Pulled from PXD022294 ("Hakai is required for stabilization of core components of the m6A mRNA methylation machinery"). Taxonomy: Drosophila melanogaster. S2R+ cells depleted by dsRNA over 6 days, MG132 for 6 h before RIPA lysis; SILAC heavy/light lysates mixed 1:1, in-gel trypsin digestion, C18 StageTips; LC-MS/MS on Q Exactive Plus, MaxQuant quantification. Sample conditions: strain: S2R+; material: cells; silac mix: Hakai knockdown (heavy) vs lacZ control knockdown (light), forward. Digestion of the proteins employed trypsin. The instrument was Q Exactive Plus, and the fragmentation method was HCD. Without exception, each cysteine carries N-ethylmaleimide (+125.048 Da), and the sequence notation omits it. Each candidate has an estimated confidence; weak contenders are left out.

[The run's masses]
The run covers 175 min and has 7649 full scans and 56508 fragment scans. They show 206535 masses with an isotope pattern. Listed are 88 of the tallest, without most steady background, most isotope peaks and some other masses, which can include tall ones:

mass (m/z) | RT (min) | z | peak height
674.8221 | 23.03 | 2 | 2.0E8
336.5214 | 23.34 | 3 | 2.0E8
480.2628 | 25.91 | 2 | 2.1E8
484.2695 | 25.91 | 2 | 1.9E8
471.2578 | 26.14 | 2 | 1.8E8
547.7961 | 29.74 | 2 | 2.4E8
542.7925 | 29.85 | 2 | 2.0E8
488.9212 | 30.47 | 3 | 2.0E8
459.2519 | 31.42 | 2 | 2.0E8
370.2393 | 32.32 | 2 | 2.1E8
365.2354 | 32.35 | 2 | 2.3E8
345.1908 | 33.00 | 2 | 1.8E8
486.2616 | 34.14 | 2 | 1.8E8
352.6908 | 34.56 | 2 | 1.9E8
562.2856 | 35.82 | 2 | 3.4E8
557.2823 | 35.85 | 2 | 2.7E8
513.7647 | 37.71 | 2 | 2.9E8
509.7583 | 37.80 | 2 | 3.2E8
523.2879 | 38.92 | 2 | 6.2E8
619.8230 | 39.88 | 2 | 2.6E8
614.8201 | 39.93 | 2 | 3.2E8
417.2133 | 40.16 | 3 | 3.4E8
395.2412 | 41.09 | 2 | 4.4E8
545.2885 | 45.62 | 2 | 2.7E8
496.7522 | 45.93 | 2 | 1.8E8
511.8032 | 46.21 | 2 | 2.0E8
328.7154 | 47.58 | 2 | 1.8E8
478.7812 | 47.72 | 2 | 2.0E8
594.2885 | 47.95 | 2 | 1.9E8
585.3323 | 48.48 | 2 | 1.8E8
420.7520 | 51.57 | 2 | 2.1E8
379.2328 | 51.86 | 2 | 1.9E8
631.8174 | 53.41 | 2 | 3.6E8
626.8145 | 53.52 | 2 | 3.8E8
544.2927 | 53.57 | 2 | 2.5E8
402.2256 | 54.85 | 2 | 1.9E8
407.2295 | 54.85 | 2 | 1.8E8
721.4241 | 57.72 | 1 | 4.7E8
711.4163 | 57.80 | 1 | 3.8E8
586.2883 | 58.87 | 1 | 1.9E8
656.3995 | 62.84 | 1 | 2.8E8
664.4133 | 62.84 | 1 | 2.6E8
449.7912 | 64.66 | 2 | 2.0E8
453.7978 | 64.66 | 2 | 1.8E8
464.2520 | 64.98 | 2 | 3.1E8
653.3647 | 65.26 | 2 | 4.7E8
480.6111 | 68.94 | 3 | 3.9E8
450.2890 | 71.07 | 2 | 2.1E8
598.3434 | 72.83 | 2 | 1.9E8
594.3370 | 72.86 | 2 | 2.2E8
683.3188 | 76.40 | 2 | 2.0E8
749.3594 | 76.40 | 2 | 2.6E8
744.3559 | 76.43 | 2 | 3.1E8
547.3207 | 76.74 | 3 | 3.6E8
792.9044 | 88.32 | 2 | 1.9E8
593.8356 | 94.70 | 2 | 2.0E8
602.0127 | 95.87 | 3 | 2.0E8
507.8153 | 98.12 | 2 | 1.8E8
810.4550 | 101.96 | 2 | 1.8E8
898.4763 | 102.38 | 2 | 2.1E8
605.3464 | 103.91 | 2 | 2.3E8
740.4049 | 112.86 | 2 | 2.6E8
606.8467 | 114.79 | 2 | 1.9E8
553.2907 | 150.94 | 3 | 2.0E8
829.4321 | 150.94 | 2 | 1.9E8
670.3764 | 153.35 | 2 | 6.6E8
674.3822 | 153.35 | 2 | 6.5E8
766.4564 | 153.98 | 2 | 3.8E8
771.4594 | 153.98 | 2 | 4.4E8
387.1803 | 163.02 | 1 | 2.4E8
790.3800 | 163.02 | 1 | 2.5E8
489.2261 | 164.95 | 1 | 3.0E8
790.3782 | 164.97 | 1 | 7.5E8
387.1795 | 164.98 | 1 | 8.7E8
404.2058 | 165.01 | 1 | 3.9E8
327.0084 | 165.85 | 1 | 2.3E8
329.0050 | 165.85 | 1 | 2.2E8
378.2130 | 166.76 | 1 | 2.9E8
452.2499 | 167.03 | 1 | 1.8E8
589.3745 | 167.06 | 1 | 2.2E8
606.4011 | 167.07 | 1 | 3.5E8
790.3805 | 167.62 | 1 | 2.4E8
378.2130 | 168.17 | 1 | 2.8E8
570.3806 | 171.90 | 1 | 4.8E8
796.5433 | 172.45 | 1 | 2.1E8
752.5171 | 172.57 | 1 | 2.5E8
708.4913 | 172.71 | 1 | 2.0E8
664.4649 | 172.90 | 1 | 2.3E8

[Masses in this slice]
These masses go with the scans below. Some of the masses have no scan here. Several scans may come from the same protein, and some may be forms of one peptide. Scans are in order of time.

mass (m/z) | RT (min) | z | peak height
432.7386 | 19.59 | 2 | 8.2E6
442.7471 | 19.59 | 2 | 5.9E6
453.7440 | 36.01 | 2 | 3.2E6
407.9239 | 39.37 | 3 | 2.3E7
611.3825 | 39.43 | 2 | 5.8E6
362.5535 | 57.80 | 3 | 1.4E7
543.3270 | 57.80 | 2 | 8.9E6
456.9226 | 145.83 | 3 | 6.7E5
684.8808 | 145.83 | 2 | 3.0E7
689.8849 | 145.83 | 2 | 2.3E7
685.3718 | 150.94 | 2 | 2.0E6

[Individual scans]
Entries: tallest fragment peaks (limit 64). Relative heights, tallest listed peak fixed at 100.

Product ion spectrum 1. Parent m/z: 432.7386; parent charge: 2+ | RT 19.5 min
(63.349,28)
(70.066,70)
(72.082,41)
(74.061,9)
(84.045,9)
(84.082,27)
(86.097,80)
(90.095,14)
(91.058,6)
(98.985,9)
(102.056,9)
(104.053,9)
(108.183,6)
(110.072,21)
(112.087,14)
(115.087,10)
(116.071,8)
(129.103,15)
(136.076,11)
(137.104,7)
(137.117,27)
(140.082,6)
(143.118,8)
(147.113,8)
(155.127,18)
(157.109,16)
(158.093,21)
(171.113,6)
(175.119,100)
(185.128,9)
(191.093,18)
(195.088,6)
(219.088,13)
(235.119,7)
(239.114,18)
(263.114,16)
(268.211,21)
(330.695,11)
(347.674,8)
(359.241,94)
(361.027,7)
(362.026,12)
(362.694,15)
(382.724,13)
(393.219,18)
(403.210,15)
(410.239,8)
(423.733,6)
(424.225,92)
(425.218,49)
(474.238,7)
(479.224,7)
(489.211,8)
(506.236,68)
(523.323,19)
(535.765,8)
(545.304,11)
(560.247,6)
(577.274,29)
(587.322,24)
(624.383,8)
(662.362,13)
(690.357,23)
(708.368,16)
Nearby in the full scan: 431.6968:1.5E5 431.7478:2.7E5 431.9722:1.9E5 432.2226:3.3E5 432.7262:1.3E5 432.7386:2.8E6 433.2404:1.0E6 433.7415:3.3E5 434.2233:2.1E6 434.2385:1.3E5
Top candidate: RYADAIR [high]
Protein: Eukaryotic translation initiation factor 3 subunit L (eIF3l, Q9VTU4)
Peak assignments: 175.119 y1, 359.241 y3, 545.304 y5, 708.368 y6, 506.236 b4, 577.274 b5, 690.357 b6, 157.109 y1-H2O, 158.093 y1-NH3, 489.211 b4-NH3, 560.247 b5-NH3, 662.362 a6, 423.733 precursor-H2O++, 424.225 precursor-NH3++, 185.128 int AI, 86.097 imm(L/I), 112.087 imm(R-NH3), 136.076 imm(Y)

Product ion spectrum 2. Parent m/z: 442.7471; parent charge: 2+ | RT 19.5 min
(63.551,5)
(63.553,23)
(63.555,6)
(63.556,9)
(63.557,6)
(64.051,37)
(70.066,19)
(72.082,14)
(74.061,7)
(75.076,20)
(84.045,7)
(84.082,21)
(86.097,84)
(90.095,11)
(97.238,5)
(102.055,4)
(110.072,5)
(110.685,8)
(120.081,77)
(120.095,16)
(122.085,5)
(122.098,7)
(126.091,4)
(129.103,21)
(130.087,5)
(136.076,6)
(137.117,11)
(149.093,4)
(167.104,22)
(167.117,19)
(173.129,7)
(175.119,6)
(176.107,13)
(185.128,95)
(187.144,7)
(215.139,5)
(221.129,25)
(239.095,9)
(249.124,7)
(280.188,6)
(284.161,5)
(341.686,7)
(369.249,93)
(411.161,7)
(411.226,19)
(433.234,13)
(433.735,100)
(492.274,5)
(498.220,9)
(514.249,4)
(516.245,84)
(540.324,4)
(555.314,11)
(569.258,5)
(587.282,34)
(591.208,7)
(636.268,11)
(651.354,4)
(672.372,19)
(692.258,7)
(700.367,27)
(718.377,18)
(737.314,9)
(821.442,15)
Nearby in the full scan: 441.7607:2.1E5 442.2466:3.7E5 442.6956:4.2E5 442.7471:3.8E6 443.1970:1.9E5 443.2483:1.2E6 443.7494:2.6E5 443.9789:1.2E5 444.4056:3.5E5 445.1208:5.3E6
Top candidate: R[Label:13C(6)15N(4)]YADAIR[Label:13C(6)15N(4)] [high]
Protein: Eukaryotic translation initiation factor 3 subunit L (eIF3l, Q9VTU4)
Peak assignments: 185.128 y1, 369.249 y3, 555.314 y5, 718.377 y6, 516.245 b4, 587.282 b5, 700.367 b6, 167.117 y1-H2O, 672.372 a6, 86.097 imm(L/I), 136.076 imm(Y)

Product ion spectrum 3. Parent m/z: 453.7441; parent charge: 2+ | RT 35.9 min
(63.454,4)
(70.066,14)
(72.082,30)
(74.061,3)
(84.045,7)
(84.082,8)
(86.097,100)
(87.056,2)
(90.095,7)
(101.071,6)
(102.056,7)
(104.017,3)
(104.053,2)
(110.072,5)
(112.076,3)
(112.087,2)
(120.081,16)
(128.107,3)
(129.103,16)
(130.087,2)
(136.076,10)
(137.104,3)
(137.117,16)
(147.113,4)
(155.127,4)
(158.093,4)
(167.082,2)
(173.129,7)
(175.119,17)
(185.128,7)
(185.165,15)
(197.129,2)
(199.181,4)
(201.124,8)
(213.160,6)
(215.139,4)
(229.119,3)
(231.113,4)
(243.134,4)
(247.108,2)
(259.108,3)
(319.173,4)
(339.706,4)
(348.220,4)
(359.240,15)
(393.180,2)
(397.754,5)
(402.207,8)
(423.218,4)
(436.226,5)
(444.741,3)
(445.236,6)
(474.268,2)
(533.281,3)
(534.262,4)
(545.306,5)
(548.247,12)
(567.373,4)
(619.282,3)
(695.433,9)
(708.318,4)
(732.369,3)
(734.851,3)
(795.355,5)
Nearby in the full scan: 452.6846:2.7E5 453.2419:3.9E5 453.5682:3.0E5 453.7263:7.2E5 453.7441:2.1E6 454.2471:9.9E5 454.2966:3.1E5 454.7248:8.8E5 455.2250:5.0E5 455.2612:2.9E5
Compared with scan 1, this peptide measures about 42.01 Da heavier. The peaks in common include scan 1's y1, y3 and y5. Shifted by that mass: scan 1's b4 to 548.247, b5 to 619.282, b6 to 732.369.
Top candidate: [Acetyl]-RYADAIR [medium]
Protein: Eukaryotic translation initiation factor 3 subunit L (eIF3l, Q9VTU4), if the peptide is right
Peak assignments: 175.119 y1, 359.240 y3, 474.268 y4, 545.306 y5, 548.247 b4, 619.282 b5, 732.369 b6, 158.093 y1-NH3, 444.741 precursor-H2O++, 445.236 precursor-NH3++, 86.097 imm(L/I), 112.087 imm(R-NH3), 136.076 imm(Y)

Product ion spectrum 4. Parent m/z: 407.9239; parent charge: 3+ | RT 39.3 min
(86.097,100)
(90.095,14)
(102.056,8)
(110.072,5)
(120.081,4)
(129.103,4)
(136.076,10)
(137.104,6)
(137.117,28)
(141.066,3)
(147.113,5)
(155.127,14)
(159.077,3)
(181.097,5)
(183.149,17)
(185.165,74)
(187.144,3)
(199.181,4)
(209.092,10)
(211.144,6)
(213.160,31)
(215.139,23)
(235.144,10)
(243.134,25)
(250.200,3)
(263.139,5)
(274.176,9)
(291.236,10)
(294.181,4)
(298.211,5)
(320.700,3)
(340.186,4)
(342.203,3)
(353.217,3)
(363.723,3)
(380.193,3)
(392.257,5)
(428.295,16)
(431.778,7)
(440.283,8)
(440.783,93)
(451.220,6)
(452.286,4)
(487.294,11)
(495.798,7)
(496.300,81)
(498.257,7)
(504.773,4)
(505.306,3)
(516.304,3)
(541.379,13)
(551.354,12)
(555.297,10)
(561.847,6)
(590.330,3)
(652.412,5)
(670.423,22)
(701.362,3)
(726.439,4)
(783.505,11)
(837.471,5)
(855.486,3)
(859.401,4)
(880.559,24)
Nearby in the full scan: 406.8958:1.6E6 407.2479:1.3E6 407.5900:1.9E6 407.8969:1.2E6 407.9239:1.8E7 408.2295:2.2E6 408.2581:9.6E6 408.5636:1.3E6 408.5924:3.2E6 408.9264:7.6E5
Top candidate: VLEPIEIHK[Label:13C(6)15N(2)]K[Label:13C(6)15N(2)] [high]
Protein: Eukaryotic translation initiation factor 3 subunit L (eIF3l, Q9VTU4)
Peak assignments: 155.127 y1, 291.236 y2, 428.295 y3, 541.379 y4, 670.423 y5, 783.505 y6, 392.257 y6++, 880.559 y7, 440.783 y7++, 505.306 y8++, 561.847 y9++, 213.160 b2, 342.203 b3, 137.117 y1-H2O, 652.412 y5-H2O, 431.778 y7-H2O++, 496.300 y8-H2O++, 185.165 a2, 183.149 int PI-CO, 211.144 int PI, 215.139 int LE-CO, 243.134 int LE, 274.176 int HK[Label:13C(6)15N(2)], 340.186 int LEP, 380.193 int EIH, 516.304 int EIHK[Label:13C(6)15N(2)], 590.330 int PIEIH, 726.439 int PIEIHK[Label:13C(6)15N(2)], 86.097 imm(L/I), 102.056 imm(E), 110.072 imm(H)

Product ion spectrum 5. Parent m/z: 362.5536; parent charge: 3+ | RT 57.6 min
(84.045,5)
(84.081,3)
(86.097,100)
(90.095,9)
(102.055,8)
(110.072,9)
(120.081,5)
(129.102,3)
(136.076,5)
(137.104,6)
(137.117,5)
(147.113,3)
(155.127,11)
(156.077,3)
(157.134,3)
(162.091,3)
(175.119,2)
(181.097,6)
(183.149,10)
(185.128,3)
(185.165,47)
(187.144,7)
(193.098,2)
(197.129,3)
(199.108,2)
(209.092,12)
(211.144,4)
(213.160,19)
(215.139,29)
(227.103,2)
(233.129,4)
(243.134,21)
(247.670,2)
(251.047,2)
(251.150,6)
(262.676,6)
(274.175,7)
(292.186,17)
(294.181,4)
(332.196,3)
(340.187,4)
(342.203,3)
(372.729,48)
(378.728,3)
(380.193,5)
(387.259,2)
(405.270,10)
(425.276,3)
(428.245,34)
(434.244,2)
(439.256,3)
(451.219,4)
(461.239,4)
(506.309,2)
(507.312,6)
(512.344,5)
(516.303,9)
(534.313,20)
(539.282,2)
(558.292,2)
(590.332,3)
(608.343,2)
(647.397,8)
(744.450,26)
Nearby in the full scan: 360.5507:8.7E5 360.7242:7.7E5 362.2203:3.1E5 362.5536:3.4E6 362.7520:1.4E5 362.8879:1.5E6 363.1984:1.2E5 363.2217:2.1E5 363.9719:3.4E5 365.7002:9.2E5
Against scan 4, the neutral mass is about 136.11 Da lighter. Shared peaks include that scan's b2, b3 and y1. Moved by the same mass: scan 4's y3 to 292.186 (y2 here), y4 to 405.270 (y3 here), y5 to 534.313 (y4 here), y6 to 647.397 (y5 here), y7 to 744.450 (y6 here).
Top candidate: VLEPIEIHK[Label:13C(6)15N(2)] [high]
Protein: Eukaryotic translation initiation factor 3 subunit L (eIF3l, Q9VTU4)
Peak assignments: 155.127 y1, 292.186 y2, 405.270 y3, 534.313 y4, 647.397 y5, 744.450 y6, 372.729 y6++, 213.160 b2, 342.203 b3, 439.256 b4, 137.117 y1-H2O, 274.175 y2-H2O, 387.259 y3-H2O, 516.303 y4-H2O, 428.245 y7-H2O++, 185.165 a2, 183.149 int PI-CO, 199.108 int EP-CO, 209.092 int EP-H2O, 211.144 int PI, 215.139 int LE-CO, 227.103 int EP, 243.134 int LE, 251.150 int IH, 340.187 int LEP, 380.193 int EIH, 590.332 int PIEIH, 84.045 imm(E-H2O), 86.097 imm(L/I), 102.055 imm(E), 110.072 imm(H)

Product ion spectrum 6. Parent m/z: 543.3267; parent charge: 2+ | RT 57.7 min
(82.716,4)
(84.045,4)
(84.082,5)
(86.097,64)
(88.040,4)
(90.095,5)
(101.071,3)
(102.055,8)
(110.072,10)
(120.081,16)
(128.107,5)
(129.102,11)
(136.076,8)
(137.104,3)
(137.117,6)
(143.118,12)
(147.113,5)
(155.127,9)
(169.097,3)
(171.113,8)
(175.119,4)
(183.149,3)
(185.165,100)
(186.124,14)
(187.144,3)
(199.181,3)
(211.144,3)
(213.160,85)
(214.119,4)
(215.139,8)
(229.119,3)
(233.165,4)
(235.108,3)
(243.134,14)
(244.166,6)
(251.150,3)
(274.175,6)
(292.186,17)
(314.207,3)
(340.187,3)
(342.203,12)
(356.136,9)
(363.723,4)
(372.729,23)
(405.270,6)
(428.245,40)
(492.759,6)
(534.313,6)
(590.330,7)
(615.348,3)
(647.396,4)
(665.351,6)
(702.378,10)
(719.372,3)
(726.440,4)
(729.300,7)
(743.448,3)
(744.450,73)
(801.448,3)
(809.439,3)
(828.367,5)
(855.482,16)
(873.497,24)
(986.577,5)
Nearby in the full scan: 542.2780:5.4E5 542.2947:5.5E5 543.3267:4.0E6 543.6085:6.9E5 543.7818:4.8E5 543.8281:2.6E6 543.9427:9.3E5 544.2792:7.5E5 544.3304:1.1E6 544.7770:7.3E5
The same neutral mass as scan 5, in a different charge state and at about the same time. The peaks in common include scan 5's b3, y1, y2, y3, y4, y5, y6 and y6++.
Top candidate: VLEPIEIHK[Label:13C(6)15N(2)] [high]
Protein: Eukaryotic translation initiation factor 3 subunit L (eIF3l, Q9VTU4)
Peak assignments: 155.127 y1, 292.186 y2, 405.270 y3, 534.313 y4, 647.396 y5, 744.450 y6, 372.729 y6++, 873.497 y7, 986.577 y8, 213.160 b2, 342.203 b3, 137.117 y1-H2O, 274.175 y2-H2O, 726.440 y6-H2O, 363.723 y6-H2O++, 855.482 y7-H2O, 428.245 y7-H2O++, 185.165 a2, 314.207 a3, 183.149 int PI-CO, 211.144 int PI, 215.139 int LE-CO, 243.134 int LE, 251.150 int IH, 340.187 int LEP, 590.330 int PIEIH, 84.045 imm(E-H2O), 86.097 imm(L/I), 102.055 imm(E), 110.072 imm(H)

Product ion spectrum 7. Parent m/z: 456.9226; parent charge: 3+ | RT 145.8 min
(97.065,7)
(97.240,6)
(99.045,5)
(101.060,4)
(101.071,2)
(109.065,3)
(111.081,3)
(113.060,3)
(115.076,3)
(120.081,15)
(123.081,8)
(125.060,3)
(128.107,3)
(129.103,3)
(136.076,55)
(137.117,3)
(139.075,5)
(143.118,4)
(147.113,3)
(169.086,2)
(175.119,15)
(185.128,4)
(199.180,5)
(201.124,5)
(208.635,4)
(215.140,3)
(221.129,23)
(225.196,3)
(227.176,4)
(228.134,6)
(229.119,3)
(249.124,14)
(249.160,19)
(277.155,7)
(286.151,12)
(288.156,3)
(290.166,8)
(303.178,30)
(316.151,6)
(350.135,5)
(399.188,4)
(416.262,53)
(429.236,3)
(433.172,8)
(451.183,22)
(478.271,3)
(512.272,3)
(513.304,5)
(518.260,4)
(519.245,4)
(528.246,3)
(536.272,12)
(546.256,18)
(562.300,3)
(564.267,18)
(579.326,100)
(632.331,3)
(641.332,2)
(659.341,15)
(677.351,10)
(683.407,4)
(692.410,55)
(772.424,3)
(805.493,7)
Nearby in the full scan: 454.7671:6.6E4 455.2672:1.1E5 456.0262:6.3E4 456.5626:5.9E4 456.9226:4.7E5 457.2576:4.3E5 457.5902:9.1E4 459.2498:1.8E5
Top candidate: TFSDILLYIQR [high]
Protein: Eukaryotic translation initiation factor 3 subunit L (eIF3l, Q9VTU4)
Peak assignments: 175.119 y1, 303.178 y2, 416.262 y3, 208.635 y3++, 579.326 y4, 290.166 y4++, 692.410 y5, 805.493 y6, 249.124 b2, 451.183 b4, 564.267 b5, 677.351 b6, 286.151 y2-NH3, 562.300 y4-NH3, 433.172 b4-H2O, 546.256 b5-H2O, 659.341 b6-H2O, 772.424 b7-H2O, 221.129 a2, 536.272 a5, 199.180 int IL-CO, 201.124 int DI-CO, 227.176 int IL, 229.119 int DI, 249.160 int LY-CO, 277.155 int LY, 316.151 int SDI, 350.135 int FSD, 429.236 int SDIL, 101.071 imm(Q), 120.081 imm(F), 136.076 imm(Y)

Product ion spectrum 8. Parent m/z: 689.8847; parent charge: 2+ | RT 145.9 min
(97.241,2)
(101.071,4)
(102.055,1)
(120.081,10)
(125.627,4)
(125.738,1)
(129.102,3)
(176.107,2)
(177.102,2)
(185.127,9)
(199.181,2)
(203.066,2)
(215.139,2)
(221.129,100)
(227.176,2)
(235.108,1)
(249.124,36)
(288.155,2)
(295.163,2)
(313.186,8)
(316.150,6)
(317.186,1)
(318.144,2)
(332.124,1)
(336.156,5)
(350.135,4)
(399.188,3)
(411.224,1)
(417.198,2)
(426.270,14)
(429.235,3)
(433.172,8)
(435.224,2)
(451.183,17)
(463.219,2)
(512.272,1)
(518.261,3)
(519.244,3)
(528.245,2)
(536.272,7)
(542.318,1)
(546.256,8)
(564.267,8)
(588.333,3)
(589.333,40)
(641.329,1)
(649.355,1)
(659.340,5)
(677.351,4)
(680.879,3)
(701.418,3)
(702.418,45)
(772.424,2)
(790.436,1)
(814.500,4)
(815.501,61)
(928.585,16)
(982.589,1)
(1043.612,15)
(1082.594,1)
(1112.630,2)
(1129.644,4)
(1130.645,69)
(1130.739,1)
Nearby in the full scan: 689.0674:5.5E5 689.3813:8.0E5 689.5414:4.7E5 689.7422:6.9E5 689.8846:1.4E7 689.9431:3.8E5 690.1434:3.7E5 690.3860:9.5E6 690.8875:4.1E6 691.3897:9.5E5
Compared with scan 7, the neutral mass is about 10.01 Da heavier. Recurring here: scan 7's b2, b4, b5 and b6. Shifted by that mass: scan 7's y1 to 185.127, y2 to 313.186, y3 to 426.270, y4 to 589.333, y5 to 702.418.
Top candidate: TFSDILLYIQR[Label:13C(6)15N(4)] [high]
Protein: Eukaryotic translation initiation factor 3 subunit L (eIF3l, Q9VTU4)
Peak assignments: 185.127 y1, 313.186 y2, 426.270 y3, 589.333 y4, 702.418 y5, 815.501 y6, 928.585 y7, 1043.612 y8, 1130.645 y9, 249.124 b2, 336.156 b3, 451.183 b4, 564.267 b5, 677.351 b6, 790.436 b7, 1112.630 y9-H2O, 318.144 b3-H2O, 433.172 b4-H2O, 546.256 b5-H2O, 659.340 b6-H2O, 772.424 b7-H2O, 221.129 a2, 536.272 a5, 649.355 a6, 680.879 precursor-H2O++, 199.181 int IL-CO, 203.066 int SD, 227.176 int IL, 235.108 int FS, 316.150 int SDI, 332.124 int FSD-H2O, 350.135 int FSD, 429.235 int SDIL, 463.219 int FSDI, 101.071 imm(Q), 120.081 imm(F)

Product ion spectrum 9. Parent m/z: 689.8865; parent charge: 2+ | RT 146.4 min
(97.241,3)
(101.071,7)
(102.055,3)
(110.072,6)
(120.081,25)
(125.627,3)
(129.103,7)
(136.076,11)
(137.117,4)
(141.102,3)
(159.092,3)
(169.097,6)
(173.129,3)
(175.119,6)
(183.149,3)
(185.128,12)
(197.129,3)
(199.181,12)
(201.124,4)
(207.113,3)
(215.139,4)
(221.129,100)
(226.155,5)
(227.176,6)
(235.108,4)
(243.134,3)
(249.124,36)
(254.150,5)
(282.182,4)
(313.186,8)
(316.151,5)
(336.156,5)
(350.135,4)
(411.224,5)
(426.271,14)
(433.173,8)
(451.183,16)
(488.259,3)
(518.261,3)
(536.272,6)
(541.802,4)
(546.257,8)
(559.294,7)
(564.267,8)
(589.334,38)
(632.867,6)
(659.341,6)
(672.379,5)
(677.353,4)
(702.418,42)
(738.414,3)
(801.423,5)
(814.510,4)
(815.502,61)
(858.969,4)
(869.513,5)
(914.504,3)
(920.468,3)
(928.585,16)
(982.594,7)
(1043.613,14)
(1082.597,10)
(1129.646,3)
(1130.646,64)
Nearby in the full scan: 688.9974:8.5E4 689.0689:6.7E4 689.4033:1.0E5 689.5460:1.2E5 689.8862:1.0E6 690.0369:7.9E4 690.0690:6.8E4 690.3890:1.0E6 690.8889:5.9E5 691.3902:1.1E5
Same precursor as scan 8 and at about the same time. The peaks in common include that scan's y2, y3, y4, y5, y6, y7, y8 and y9.
Top candidate: TFSDILLYIQR[Label:13C(6)15N(4)] [high]
Protein: Eukaryotic translation initiation factor 3 subunit L (eIF3l, Q9VTU4)
Peak assignments: 185.128 y1, 313.186 y2, 426.271 y3, 589.334 y4, 702.418 y5, 815.502 y6, 928.585 y7, 1043.613 y8, 1130.646 y9, 249.124 b2, 336.156 b3, 451.183 b4, 564.267 b5, 677.353 b6, 433.173 b4-H2O, 546.257 b5-H2O, 659.341 b6-H2O, 221.129 a2, 536.272 a5, 199.181 int IL-CO, 207.113 int FS-CO, 227.176 int IL, 235.108 int FS, 316.151 int SDI, 350.135 int FSD, 101.071 imm(Q), 120.081 imm(F), 136.076 imm(Y)

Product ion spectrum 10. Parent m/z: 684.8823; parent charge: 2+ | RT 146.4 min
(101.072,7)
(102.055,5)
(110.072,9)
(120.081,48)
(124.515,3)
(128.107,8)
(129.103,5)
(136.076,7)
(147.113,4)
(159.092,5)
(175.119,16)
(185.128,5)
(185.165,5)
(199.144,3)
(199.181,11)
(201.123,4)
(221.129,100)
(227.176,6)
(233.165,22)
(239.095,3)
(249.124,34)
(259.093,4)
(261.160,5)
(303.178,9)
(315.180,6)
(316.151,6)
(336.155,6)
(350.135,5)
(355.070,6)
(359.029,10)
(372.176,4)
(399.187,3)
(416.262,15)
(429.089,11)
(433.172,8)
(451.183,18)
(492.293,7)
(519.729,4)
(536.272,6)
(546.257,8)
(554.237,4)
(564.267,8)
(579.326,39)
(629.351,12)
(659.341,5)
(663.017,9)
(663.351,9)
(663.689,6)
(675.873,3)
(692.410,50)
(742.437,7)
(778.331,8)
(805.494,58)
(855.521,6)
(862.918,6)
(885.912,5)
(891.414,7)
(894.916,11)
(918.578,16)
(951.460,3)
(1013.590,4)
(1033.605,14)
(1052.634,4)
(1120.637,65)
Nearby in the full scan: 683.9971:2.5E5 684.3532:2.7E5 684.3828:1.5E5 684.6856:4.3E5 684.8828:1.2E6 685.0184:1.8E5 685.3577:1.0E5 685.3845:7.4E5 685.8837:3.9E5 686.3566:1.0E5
Same neutral mass as scan 7, at another charge. The peaks in common include that scan's b4, b5, y1, y2, y3, y4, y5 and y6.
Top candidate: TFSDILLYIQR [high]
Protein: Eukaryotic translation initiation factor 3 subunit L (eIF3l, Q9VTU4)
Peak assignments: 175.119 y1, 303.178 y2, 416.262 y3, 579.326 y4, 692.410 y5, 805.494 y6, 918.578 y7, 1033.605 y8, 1120.637 y9, 249.124 b2, 336.155 b3, 451.183 b4, 564.267 b5, 433.172 b4-H2O, 546.257 b5-H2O, 659.341 b6-H2O, 221.129 a2, 536.272 a5, 675.873 precursor-H2O++, 199.181 int IL-CO, 227.176 int IL, 316.151 int SDI, 350.135 int FSD, 101.072 imm(Q), 120.081 imm(F), 136.076 imm(Y)

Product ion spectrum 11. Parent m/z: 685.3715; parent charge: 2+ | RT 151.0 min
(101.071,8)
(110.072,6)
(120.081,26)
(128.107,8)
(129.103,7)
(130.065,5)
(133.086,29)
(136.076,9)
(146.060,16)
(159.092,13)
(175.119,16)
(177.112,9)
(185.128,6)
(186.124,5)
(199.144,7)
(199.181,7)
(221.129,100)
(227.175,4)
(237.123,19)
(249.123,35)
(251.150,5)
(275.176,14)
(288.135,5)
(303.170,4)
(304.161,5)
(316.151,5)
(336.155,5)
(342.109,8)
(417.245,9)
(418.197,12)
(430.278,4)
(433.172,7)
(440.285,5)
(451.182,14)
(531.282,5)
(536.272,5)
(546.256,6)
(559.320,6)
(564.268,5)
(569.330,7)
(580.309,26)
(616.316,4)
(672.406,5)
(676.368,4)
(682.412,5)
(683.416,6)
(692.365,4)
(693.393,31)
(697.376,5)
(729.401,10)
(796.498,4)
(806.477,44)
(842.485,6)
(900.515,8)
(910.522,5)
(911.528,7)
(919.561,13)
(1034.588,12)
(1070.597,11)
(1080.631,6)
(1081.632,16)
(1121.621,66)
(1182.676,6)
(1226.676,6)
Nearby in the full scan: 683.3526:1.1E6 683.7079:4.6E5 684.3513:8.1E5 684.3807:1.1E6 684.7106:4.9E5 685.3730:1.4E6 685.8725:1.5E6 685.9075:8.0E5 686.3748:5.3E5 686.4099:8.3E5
Relative to scan 10, this peptide measures about 0.98 Da heavier. Recurring here: that scan's b2, b3, b4, b5 and y1. Moved by the same mass: scan 10's y2 to 304.161, y3 to 417.245, y4 to 580.309, y5 to 693.393, y6 to 806.477.
Top candidate: TFSDILLYIQ[Deamidated]R [high]
Protein: Eukaryotic translation initiation factor 3 subunit L (eIF3l, Q9VTU4)
Peak assignments: 175.119 y1, 304.161 y2, 417.245 y3, 580.309 y4, 693.393 y5, 806.477 y6, 919.561 y7, 1034.588 y8, 1121.621 y9, 249.123 b2, 336.155 b3, 451.182 b4, 564.268 b5, 433.172 b4-H2O, 546.256 b5-H2O, 221.129 a2, 536.272 a5, 676.368 precursor-H2O++, 199.181 int IL-CO, 227.175 int IL, 316.151 int SDI, 120.081 imm(F), 136.076 imm(Y)

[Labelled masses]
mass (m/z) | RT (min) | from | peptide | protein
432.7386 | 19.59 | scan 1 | RYADAIR | eIF3l
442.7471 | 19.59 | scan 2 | R[Label:13C(6)15N(4)]YADAIR[Label:13C(6)15N(4)] | eIF3l
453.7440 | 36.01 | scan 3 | [Acetyl]-RYADAIR (uncertain) | eIF3l, if the peptide is right
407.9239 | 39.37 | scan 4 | VLEPIEIHK[Label:13C(6)15N(2)]K[Label:13C(6)15N(2)] | eIF3l
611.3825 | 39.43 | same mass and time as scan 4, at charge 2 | VLEPIEIHK[Label:13C(6)15N(2)]K[Label:13C(6)15N(2)] | eIF3l
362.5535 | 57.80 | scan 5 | VLEPIEIHK[Label:13C(6)15N(2)] | eIF3l
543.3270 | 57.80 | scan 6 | VLEPIEIHK[Label:13C(6)15N(2)] | eIF3l
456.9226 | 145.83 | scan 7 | TFSDILLYIQR | eIF3l
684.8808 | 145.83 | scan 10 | TFSDILLYIQR | eIF3l
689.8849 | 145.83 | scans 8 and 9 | TFSDILLYIQR[Label:13C(6)15N(4)] | eIF3l
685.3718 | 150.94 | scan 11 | TFSDILLYIQ[Deamidated]R | eIF3l

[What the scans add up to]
- Scans 1, 2, 4, 5, 6, 7, 8, 9, 10 and 11: 4 peptides of Eukaryotic translation initiation factor 3 subunit L (eIF3l, Q9VTU4). These scans cover residues 264-273 and 299-316 of its 539 residues. Scan 3 may belong here too.